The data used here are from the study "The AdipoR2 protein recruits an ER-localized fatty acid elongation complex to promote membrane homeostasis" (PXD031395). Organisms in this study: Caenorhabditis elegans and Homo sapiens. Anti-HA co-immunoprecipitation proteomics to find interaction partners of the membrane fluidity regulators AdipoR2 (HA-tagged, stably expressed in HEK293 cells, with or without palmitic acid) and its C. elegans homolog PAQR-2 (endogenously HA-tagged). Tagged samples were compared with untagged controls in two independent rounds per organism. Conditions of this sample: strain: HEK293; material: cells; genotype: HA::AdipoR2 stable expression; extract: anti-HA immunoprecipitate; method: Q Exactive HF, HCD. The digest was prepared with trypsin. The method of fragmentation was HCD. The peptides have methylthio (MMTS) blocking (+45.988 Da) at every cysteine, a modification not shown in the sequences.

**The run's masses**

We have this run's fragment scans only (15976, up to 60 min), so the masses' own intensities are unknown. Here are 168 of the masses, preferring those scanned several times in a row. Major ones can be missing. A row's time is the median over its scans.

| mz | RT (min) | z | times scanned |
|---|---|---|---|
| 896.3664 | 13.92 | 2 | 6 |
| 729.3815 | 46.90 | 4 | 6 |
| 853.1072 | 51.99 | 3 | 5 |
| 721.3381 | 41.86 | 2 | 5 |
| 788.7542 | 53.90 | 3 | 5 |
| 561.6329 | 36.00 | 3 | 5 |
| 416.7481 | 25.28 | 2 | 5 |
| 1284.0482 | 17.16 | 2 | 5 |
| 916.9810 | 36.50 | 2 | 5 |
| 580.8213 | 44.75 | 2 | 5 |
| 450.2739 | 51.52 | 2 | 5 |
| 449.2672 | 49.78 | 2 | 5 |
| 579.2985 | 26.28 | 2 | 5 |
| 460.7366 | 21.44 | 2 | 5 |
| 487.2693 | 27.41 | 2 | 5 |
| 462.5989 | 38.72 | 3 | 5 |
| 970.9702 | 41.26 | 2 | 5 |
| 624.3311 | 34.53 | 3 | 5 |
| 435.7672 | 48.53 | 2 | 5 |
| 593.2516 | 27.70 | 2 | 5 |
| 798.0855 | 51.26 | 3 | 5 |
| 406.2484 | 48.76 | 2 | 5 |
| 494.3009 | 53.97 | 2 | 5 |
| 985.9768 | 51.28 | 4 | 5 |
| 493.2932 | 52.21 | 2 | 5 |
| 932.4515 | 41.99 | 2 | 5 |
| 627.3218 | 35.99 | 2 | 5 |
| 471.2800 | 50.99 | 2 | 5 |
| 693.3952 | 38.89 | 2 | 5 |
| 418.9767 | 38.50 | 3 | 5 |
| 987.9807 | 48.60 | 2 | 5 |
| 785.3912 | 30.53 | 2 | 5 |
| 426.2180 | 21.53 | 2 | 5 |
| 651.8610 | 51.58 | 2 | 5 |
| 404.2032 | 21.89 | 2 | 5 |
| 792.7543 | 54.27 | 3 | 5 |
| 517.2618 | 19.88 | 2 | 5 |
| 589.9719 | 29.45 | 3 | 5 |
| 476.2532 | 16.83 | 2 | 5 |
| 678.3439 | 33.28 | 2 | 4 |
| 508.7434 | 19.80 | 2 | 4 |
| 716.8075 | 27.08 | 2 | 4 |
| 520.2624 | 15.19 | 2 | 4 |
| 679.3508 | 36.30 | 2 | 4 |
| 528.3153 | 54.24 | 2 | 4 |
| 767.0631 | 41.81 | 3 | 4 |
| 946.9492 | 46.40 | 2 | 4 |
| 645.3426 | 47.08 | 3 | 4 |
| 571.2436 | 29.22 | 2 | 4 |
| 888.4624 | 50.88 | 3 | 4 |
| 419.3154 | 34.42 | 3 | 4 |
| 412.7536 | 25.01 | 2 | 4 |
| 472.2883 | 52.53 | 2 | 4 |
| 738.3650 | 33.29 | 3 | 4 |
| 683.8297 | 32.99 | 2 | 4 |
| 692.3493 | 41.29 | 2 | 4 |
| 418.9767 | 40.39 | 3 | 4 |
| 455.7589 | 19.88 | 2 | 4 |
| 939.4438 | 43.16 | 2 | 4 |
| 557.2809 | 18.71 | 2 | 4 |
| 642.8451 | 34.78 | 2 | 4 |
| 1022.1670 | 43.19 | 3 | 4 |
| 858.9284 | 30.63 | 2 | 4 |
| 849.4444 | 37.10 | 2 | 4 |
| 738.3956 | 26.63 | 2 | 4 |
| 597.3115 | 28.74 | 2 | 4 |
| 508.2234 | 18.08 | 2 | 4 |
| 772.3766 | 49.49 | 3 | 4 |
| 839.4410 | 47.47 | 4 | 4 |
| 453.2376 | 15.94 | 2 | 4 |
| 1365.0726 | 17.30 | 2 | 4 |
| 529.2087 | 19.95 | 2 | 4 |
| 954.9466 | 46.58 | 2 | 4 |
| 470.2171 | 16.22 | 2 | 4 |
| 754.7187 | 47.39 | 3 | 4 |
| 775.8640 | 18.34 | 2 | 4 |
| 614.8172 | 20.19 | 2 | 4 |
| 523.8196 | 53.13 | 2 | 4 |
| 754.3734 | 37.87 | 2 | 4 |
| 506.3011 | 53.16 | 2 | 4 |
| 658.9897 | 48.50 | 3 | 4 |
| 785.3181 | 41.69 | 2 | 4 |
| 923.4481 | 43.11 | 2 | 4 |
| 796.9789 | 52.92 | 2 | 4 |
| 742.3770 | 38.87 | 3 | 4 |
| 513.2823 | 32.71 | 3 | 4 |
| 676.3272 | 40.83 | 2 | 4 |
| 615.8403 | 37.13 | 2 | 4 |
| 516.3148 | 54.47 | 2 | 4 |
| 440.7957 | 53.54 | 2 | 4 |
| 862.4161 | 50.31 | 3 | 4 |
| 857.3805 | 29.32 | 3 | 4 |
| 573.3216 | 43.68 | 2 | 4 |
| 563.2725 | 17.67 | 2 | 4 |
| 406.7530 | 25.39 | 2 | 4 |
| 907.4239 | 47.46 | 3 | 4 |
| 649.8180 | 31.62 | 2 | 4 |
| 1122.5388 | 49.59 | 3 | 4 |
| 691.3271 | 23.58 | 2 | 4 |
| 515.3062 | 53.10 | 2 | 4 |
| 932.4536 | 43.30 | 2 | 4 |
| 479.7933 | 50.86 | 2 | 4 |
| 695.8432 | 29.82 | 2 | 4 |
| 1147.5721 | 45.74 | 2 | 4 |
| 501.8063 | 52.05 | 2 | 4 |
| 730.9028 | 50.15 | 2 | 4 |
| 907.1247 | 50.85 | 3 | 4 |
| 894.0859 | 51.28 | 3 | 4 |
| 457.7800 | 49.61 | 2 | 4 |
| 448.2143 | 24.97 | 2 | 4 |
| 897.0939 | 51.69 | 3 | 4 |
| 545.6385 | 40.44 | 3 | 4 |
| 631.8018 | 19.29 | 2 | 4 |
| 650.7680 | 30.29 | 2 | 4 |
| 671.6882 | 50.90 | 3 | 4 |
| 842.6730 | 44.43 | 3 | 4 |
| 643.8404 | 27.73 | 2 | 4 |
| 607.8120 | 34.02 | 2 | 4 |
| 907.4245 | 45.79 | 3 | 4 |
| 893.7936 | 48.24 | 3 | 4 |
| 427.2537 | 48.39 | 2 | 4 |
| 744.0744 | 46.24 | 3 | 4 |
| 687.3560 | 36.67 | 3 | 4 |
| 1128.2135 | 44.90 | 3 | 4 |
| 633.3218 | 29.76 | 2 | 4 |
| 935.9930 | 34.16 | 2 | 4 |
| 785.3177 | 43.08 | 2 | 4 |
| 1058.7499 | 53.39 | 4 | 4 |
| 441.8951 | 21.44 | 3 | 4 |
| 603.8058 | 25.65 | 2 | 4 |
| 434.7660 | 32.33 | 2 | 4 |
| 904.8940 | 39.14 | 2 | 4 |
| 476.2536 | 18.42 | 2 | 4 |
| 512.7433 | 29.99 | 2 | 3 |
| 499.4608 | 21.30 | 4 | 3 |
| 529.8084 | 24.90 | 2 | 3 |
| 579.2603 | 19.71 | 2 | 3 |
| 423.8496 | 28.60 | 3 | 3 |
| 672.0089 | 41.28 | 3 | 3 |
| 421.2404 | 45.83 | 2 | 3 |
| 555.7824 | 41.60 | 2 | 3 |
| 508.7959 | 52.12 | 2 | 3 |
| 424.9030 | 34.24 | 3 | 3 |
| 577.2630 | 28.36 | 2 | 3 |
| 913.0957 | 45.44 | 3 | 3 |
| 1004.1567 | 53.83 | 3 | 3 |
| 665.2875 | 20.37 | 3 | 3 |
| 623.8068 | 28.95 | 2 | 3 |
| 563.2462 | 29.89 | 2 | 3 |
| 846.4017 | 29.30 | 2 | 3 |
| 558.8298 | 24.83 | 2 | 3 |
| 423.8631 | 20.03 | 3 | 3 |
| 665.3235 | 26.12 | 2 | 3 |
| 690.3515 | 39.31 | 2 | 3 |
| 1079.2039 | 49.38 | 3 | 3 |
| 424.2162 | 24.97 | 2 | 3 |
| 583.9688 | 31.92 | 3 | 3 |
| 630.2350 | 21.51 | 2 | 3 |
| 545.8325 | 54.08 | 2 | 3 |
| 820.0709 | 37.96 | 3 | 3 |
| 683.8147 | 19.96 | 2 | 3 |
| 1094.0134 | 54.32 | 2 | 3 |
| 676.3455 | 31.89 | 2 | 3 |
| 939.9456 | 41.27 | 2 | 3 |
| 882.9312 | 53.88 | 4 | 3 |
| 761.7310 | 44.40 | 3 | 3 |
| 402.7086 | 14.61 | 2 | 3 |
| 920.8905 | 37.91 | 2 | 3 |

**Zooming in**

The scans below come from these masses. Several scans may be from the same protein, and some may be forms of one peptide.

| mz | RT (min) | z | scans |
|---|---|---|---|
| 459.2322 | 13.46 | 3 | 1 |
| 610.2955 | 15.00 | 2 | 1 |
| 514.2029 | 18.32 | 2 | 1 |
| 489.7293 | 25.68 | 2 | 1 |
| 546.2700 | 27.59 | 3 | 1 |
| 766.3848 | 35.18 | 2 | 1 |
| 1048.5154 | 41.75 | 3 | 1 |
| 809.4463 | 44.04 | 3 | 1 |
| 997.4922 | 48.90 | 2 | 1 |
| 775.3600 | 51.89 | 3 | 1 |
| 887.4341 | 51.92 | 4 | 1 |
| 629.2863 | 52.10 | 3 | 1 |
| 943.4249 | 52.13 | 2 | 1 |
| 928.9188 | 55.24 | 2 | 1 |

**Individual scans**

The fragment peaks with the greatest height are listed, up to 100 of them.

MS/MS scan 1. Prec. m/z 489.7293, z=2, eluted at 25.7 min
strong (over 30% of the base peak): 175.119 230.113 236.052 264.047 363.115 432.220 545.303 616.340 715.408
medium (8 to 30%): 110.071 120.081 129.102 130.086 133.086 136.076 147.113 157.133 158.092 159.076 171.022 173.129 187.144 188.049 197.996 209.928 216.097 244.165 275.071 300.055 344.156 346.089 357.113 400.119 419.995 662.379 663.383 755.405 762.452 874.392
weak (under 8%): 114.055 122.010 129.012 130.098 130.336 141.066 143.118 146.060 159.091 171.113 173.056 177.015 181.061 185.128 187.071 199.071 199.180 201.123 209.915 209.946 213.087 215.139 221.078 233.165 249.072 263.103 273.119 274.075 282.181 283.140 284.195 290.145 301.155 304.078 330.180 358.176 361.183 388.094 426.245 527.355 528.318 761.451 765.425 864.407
Putative IDs:
1. NCVAIAADR (0.99)
Source protein: Proteasome subunit beta type-3 (PSMB3, P49720)
Peak labels: 158.09 is y1-NH3, 175.12 is y1, 236.05 is a2, 264.05 is b2, 273.12 is y2-NH3, 284.20 is int VAI, 290.15 is y2, 344.16 is y3-NH3, 346.09 is b3-NH3, 361.18 is y3, 363.12 is b3, 432.22 is y4, 545.30 is y5, 616.34 is y6, 715.41 is y7, 864.41 is y8

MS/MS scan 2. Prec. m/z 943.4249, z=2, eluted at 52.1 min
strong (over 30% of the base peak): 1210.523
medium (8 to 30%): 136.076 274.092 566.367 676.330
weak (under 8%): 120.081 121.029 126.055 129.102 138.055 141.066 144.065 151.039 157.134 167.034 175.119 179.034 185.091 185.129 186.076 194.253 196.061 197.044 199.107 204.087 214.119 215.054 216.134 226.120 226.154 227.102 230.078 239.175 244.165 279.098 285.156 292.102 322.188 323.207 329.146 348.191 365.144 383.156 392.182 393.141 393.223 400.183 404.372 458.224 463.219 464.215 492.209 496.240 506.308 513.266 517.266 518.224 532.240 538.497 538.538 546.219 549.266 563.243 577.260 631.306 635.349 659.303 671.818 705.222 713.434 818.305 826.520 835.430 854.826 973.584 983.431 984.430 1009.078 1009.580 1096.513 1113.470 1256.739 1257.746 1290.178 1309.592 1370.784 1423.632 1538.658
Putative IDs:
1. ALYDNVPECAEELAFR (0.99)
Source protein: Enhancer of filamentation 1 (NEDD9, Q14511)
Peak labels: 120.08 is imm F, 136.08 is imm Y, 157.13 is a2, 175.12 is y1, 185.13 is b2, 199.11 is int PE-CO, 214.12 is int NV, 227.10 is int PE, 230.08 is int DN, 279.10 is int YD, 322.19 is y2, 329.15 is int DNV, 348.19 is b3, 392.18 is int LYD, 393.14 is int YDN, 393.22 is y3, 463.22 is b4, 492.21 is int YDNV, 506.31 is y4, 549.27 is a5, 577.26 is b5, 635.35 is y5, 659.30 is b6-NH3, 676.33 is b6, 705.22 is int PECAEE, 835.43 is y7, 984.43 is y8, 1113.47 is y9, 1210.52 is y10, 1309.59 is y11, 1423.63 is y12, 1538.66 is y13

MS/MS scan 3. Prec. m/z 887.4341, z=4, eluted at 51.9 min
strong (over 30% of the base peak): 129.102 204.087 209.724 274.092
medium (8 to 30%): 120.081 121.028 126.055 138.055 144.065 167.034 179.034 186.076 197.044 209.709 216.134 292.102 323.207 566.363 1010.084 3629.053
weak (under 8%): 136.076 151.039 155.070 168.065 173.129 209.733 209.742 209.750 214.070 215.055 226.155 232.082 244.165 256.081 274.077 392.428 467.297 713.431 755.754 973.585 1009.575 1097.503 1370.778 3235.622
Putative IDs: no reliable match

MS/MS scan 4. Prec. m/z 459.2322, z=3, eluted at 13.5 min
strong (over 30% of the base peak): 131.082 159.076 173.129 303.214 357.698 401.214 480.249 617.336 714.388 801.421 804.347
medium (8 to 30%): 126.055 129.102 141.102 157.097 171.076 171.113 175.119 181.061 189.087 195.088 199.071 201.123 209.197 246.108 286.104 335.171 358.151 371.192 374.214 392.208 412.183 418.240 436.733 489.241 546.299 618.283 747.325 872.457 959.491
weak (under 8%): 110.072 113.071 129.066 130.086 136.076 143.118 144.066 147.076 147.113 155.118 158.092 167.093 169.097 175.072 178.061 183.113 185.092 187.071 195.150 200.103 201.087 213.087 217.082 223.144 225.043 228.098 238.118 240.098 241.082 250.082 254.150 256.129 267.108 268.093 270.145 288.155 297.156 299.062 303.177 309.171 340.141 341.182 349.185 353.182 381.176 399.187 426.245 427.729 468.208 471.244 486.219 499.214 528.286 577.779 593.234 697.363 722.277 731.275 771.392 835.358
Putative IDs:
1. ESSLSASPAQDKR (0.99)
Source protein: Enhancer of filamentation 1 (NEDD9, Q14511)
Peak labels: 131.08 is int SA-CO, 141.10 is int PA-CO, 147.08 is int SS-CO, 157.10 is int SP-CO, 158.09 is y1-NH3, 159.08 is int SA, 169.10 is int PA, 173.13 is int SL-CO, 175.07 is int SS, 175.12 is y1, 183.11 is int SL-H2O, 185.09 is int SP, 189.09 is a2, 199.07 is b2-H2O, 200.10 is int AQ, 201.12 is int SL, 217.08 is b2, 228.10 is int SAS-H2O, 238.12 is int ASP-H2O, 246.11 is int SAS, 256.13 is int ASP, 270.15 is int SSL-H2O, 286.10 is b3-H2O, 288.16 is int SSL, 297.16 is int PAQ, 303.21 is y2, 309.17 is y5 2+, 349.19 is y6-NH3 2+, 357.70 is y6 2+, 392.21 is y7-H2O 2+, 399.19 is b4-H2O, 401.21 is y7 2+, 412.18 is int PAQD, 418.24 is y3, 427.73 is y8-H2O 2+, 436.73 is y8 2+, 471.24 is y9-H2O 2+, 480.25 is y9 2+, 486.22 is b5-H2O, 528.29 is y4-H2O, 546.30 is y4, 617.34 is y5, 697.36 is y6-NH3, 714.39 is y6, 801.42 is y7, 872.46 is y8, 959.49 is y9

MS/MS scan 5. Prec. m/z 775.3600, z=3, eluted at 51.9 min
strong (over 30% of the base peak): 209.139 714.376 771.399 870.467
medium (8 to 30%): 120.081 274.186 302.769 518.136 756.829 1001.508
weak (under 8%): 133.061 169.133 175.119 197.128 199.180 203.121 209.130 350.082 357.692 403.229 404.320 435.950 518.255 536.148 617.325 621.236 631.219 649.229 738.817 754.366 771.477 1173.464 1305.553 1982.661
Putative IDs:
1. EGCEAIVDTGTSLMVGPVDEVR via the M+1 peak (0.99)
Source protein: Cathepsin D (CTSD, P07339)
Peak labels: 169.13 is int PV-CO, 175.12 is y1, 197.13 is int PV, 274.19 is y2, 350.08 is int CEA, 357.69 is y6 2+, 403.23 is y3, 518.14 is b5-H2O, 518.26 is y4, 536.15 is b5, 617.33 is y5, 621.24 is a6, 631.22 is b6-H2O, 649.23 is b6, 714.38 is y6, 754.37 is y7-NH3, 771.40 is y7, 870.47 is y8, 1001.51 is y9

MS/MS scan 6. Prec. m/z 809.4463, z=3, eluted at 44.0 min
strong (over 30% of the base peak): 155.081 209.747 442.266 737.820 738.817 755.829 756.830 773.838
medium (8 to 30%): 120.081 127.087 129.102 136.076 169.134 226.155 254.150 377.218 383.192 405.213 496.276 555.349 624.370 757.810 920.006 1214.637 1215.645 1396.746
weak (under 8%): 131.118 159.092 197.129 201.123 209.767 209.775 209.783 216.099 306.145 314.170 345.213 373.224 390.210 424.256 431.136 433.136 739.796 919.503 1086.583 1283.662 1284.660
Putative IDs:
1. GPVFSVPVGEIKPQGVYDIPPTK via the M+2 peak (0.90)
Source protein: Enhancer of filamentation 1 (NEDD9, Q14511)
Peak labels: 120.08 is imm F, 127.09 is a2, 129.10 is y1-H2O, 136.08 is imm Y, 155.08 is b2, 226.16 is a3, 254.15 is b3, 345.21 is y3, 383.19 is int PVGE, 424.26 is y4-H2O, 442.27 is y4, 496.28 is int PVGEI, 555.35 is y5, 624.37 is int PVGEIK, 919.50 is y17 2+, 920.01 is y17 2+ isotope, 1214.64 is y11, 1215.65 is y11 isotope

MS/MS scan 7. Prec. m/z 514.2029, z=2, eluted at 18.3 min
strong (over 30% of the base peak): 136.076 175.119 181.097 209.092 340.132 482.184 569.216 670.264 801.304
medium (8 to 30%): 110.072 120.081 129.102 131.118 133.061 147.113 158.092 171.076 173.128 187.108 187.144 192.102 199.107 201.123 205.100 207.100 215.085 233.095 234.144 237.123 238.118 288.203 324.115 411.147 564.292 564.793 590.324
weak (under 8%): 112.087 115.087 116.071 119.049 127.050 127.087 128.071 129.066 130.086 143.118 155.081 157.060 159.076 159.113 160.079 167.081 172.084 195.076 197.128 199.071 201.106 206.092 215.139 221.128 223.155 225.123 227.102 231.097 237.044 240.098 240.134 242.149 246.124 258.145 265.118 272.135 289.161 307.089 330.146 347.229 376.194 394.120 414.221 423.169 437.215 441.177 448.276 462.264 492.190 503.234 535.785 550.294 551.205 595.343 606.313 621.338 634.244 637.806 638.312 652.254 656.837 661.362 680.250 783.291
Putative IDs:
1. EPMTSASCR (0.99)
Source protein: Secreted Ly-6/uPAR-related protein 1 (SLURP1, P55000)
Peak labels: 112.09 is imm R-NH3, 158.09 is y1-NH3, 159.08 is int SA, 175.12 is y1, 199.11 is a2, 205.10 is int MT-CO, 209.09 is b2-H2O, 215.09 is int MT-H2O, 227.10 is b2, 233.10 is int MT, 307.09 is y2-NH3, 324.12 is y2, 330.15 is a3, 340.13 is b3-H2O, 394.12 is y3-NH3, 411.15 is y3, 441.18 is b4-H2O, 482.18 is y4, 551.21 is y5-H2O, 569.22 is y5, 652.25 is y6-H2O, 670.26 is y6, 783.29 is y7-H2O, 801.30 is y7

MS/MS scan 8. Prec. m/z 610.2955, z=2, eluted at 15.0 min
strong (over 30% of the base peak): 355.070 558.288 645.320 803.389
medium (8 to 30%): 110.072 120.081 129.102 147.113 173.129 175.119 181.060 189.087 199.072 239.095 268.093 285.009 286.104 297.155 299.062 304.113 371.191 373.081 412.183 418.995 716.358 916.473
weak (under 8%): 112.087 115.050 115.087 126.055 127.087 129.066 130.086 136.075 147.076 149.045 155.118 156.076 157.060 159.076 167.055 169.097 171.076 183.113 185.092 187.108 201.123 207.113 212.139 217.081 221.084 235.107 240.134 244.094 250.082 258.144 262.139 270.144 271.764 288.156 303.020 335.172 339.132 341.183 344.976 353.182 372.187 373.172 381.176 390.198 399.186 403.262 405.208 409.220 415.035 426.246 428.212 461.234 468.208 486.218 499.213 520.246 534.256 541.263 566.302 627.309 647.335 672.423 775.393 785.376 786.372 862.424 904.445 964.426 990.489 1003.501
Compared with scan 4, the neutral mass is about 156.10 Da lighter. The peaks in common include that scan's b2. Shifted by that mass: that scan's y2 to 147.11 (y1 here), y3 to 262.14 (y2 here), y4 to 390.20 (y3 here), y5 to 461.23 (y4 here), y6 to 558.29 (y5 here).
Putative IDs:
1. ESSLSASPAQDK (0.99)
Source protein: Enhancer of filamentation 1 (NEDD9, Q14511)
Peak labels: 129.10 is y1-H2O, 130.09 is y1-NH3, 147.11 is y1, 189.09 is a2, 199.07 is b2-H2O, 217.08 is b2, 262.14 is y2, 270.14 is int SSL-H2O, 286.10 is b3-H2O, 288.16 is int SSL, 297.16 is int PAQ, 304.11 is b3, 372.19 is y3-H2O, 373.17 is y3-NH3, 390.20 is y3, 399.19 is b4-H2O, 412.18 is int PAQD, 461.23 is y4, 486.22 is b5-H2O, 541.26 is y5-NH3, 558.29 is y5, 627.31 is y6-H2O, 645.32 is y6, 716.36 is y7, 785.38 is y8-H2O, 803.39 is y8, 916.47 is y9, 1003.50 is y10

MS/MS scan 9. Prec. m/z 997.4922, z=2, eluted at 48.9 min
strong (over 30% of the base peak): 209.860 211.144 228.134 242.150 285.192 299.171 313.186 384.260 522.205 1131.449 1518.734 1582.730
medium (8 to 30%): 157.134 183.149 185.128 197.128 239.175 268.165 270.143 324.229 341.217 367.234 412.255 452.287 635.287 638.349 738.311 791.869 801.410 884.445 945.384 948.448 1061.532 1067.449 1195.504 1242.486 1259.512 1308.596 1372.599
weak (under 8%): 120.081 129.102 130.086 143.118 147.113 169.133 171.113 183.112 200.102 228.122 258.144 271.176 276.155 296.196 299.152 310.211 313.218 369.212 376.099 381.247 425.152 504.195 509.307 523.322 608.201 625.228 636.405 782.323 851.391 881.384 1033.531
Putative IDs:
1. AIGAVPLIQGEYM(+15.99)IPCEK (0.99)
Source protein: Cathepsin D (CTSD, P07339)
Peak labels: 129.10 is y1-H2O, 130.09 is y1-NH3, 143.12 is int IG-CO, 147.11 is y1, 157.13 is a2, 169.13 is int VP-CO, 171.11 is int IG, 183.15 is int PL-CO, 185.13 is b2, 197.13 is int VP, 211.14 is int PL, 228.13 is int GAV, 242.15 is b3, 258.14 is y2-H2O, 268.17 is int AVP, 276.16 is y2, 285.19 is a4, 299.17 is int IQG, 310.21 is int VPL, 313.19 is b4, 324.23 is int PLI, 341.22 is int IGAV, 376.10 is int PCE, 381.25 is int AVPL, 384.26 is a5, 412.26 is b5, 425.15 is y3, 452.29 is int PLIQ, 504.20 is y4-H2O, 509.31 is b6, 522.21 is y4, 635.29 is y5, 638.35 is int PLIQGE, 782.32 is y6, 791.87 is y13 2+, 881.38 is y7-CH4SO, 945.38 is y7, 1067.45 is y9-CH4SO, 1131.45 is y9, 1195.50 is y10-CH4SO, 1242.49 is y10-NH3, 1259.51 is y10, 1308.60 is y11-CH4SO, 1372.60 is y11, 1518.73 is y13-CH4SO, 1582.73 is y13

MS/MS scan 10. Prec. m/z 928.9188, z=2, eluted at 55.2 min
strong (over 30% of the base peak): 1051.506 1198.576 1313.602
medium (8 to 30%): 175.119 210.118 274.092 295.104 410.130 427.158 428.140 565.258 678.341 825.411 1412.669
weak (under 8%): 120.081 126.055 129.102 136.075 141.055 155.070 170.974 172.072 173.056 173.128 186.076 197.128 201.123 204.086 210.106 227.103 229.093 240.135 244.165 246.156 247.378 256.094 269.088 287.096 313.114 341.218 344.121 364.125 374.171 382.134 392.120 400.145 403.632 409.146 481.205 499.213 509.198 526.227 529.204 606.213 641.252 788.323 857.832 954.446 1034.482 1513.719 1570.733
Putative IDs:
1. DGNGTVDFPEFLGMMAR (0.99)
Source protein: Calmodulin-like protein 3 (CALML3, P27482)
Peak labels: 120.08 is imm F, 172.07 is int GN, 173.06 is b2, 173.13 is int TV-CO, 175.12 is y1, 201.12 is int TV, 227.10 is int PE, 229.09 is int GNG, 246.16 is y2, 269.09 is b3-H2O, 287.10 is b3, 344.12 is b4, 374.17 is int FPE, 427.16 is b5-H2O, 428.14 is b5-NH3, 526.23 is b6-H2O, 565.26 is y5, 641.25 is b7-H2O, 678.34 is y6, 788.32 is b8-H2O, 825.41 is y7, 954.45 is y8, 1034.48 is y9-NH3, 1051.51 is y9, 1198.58 is y10, 1313.60 is y11, 1412.67 is y12, 1513.72 is y13, 1570.73 is y14

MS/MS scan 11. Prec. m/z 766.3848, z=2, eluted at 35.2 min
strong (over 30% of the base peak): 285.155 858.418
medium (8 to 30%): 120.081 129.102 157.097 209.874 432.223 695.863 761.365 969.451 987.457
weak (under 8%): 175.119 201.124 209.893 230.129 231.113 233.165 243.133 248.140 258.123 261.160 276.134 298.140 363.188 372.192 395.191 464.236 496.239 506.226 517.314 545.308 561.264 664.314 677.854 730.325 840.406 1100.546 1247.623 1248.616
Putative IDs:
1. GVQFLEPPAETSEK (0.99)
Source protein: Enhancer of filamentation 1 (NEDD9, Q14511)
Peak labels: 120.08 is imm F, 129.10 is a2, 157.10 is b2, 233.17 is int FL-CO, 243.13 is int LE, 248.14 is int QF-CO, 261.16 is int FL, 276.13 is int QF, 285.16 is b3, 298.14 is int PAE, 363.19 is y3, 395.19 is int EPPA, 432.22 is b4, 464.24 is y4, 496.24 is int PPAET, 517.31 is a5, 545.31 is b5, 664.31 is y6, 761.37 is y7, 840.41 is y8-H2O, 858.42 is y8, 969.45 is y9-H2O, 987.46 is y9, 1100.55 is y10, 1247.62 is y11

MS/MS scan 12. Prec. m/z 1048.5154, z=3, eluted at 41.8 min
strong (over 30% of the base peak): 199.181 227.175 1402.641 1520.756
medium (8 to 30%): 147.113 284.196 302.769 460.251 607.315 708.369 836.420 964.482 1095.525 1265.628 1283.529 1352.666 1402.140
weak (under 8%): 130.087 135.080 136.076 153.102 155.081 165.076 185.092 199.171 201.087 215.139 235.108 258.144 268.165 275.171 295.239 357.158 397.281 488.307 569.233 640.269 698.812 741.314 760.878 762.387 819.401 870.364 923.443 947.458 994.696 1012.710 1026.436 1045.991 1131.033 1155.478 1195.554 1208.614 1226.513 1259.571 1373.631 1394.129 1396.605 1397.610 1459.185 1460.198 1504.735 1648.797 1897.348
Putative IDs:
1. LLIGPMQETASSHEQPASGLMQQTFGQQK via the M+1 peak (0.99)
Source protein: Enhancer of filamentation 1 (NEDD9, Q14511)
Peak labels: 130.09 is y1-NH3, 147.11 is y1, 155.08 is int GP, 199.18 is a2, 227.18 is b2, 258.14 is y2-NH3, 268.17 is int IGP, 275.17 is y2, 284.20 is int LIG, 357.16 is int PMQ, 397.28 is b4, 460.25 is y4, 607.32 is y5, 708.37 is y6, 760.88 is y14 2+, 819.40 is y7-NH3, 836.42 is y7, 947.46 is y8-NH3, 964.48 is y8, 1095.53 is y9, 1131.03 is y21 2+, 1195.55 is y22 2+, 1208.61 is y10, 1265.63 is y11, 1352.67 is y12, 1373.63 is y25 2+, 1402.14 is y26 2+, 1402.64 is y26 2+ isotope, 1520.76 is y14, 1648.80 is y15

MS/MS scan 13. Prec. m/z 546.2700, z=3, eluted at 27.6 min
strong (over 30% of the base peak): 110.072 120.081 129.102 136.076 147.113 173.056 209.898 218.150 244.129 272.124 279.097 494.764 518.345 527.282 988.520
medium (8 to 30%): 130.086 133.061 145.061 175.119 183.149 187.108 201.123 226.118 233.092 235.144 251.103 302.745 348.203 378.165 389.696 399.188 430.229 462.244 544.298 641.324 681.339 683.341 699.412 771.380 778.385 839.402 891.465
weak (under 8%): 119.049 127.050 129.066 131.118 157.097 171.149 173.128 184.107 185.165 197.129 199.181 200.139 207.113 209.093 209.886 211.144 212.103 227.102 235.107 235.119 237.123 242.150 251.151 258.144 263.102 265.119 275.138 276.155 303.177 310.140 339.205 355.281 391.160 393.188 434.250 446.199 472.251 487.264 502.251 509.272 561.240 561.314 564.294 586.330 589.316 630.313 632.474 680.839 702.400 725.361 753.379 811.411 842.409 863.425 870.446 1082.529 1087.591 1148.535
Putative IDs:
1. DGVYDVPLHNPPDAK (0.99)
Source protein: Enhancer of filamentation 1 (NEDD9, Q14511)
Peak labels: 110.07 is imm H, 129.10 is y1-H2O, 130.09 is y1-NH3, 136.08 is imm Y, 145.06 is a2, 147.11 is y1, 157.10 is int GV, 173.06 is b2, 183.15 is int PL-CO, 184.11 is int NP-CO, 197.13 is int VP, 200.14 is y2-H2O, 201.12 is y2-NH3, 211.14 is int PL, 212.10 is int NP, 218.15 is y2, 244.13 is a3, 251.10 is int YD-CO, 251.15 is int LH, 272.12 is b3, 279.10 is int YD, 310.14 is int PPD, 348.20 is int PLH, 378.17 is int VYD, 389.70 is y7 2+, 430.23 is y4, 462.24 is int PLHN, 494.76 is y9 2+, 509.27 is y5-H2O, 527.28 is y5, 544.30 is y10 2+, 641.32 is y6, 683.34 is y12 2+, 778.39 is y7, 891.47 is y8, 988.52 is y9, 1087.59 is y10

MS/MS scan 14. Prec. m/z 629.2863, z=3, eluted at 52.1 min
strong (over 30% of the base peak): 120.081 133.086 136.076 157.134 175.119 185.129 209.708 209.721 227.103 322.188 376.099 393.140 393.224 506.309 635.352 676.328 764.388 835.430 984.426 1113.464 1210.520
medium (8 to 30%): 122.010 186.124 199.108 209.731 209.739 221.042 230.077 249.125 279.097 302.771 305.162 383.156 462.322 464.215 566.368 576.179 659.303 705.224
The same neutral mass as scan 2, at another charge and at about the same time. Recurring here: that scan's y2, y3, y4, y5, y7, y8, y9 and y10.
Putative IDs:
1. ALYDNVPECAEELAFR (0.99)
Source protein: Enhancer of filamentation 1 (NEDD9, Q14511)
Peak labels: 120.08 is imm F, 136.08 is imm Y, 157.13 is a2, 175.12 is y1, 185.13 is b2, 199.11 is int PE-CO, 221.04 is int CA, 227.10 is int PE, 230.08 is int DN, 279.10 is int YD, 305.16 is y2-NH3, 322.19 is y2, 376.10 is int PEC, 393.14 is int YDN, 393.22 is y3, 506.31 is y4, 576.18 is int PECAE, 635.35 is y5, 659.30 is b6-NH3, 676.33 is b6, 705.22 is int PECAEE, 764.39 is y6, 835.43 is y7, 984.43 is y8, 1113.46 is y9, 1210.52 is y10

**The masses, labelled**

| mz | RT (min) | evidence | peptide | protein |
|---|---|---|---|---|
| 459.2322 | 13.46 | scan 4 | ESSLSASPAQDKR | NEDD9 |
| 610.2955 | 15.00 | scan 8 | ESSLSASPAQDK | NEDD9 |
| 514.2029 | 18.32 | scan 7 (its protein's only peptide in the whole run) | EPMTSASCR | SLURP1 (rests on one peptide) |
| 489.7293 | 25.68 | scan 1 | NCVAIAADR | PSMB3 |
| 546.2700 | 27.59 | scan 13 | DGVYDVPLHNPPDAK | NEDD9 |
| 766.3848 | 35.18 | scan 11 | GVQFLEPPAETSEK | NEDD9 |
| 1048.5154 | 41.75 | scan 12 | LLIGPMQETASSHEQPASGLMQQTFGQQK via the M+1 peak | NEDD9 |
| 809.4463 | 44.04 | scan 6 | GPVFSVPVGEIKPQGVYDIPPTK via the M+2 peak | NEDD9 |
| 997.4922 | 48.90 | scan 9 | AIGAVPLIQGEYM(+15.99)IPCEK | CTSD |
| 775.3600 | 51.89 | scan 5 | EGCEAIVDTGTSLMVGPVDEVR via the M+1 peak | CTSD |
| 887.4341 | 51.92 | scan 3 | no label | - |
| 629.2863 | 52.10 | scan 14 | ALYDNVPECAEELAFR | NEDD9 |
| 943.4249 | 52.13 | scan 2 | ALYDNVPECAEELAFR | NEDD9 |
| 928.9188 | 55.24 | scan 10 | DGNGTVDFPEFLGMMAR | CALML3 |

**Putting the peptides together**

- Scans 2, 4, 6, 8, 11, 12, 13 and 14: 7 peptides of Enhancer of filamentation 1 (NEDD9, Q14511). These scans cover residues 10-25, 62-90, 198-220, 322-335, 342-356 and 389-401 of its 834 residues.
- Scans 5 and 9: 2 peptides of Cathepsin D (CTSD, P07339). These scans cover residues 288-309 and 314-331 of its 412 residues.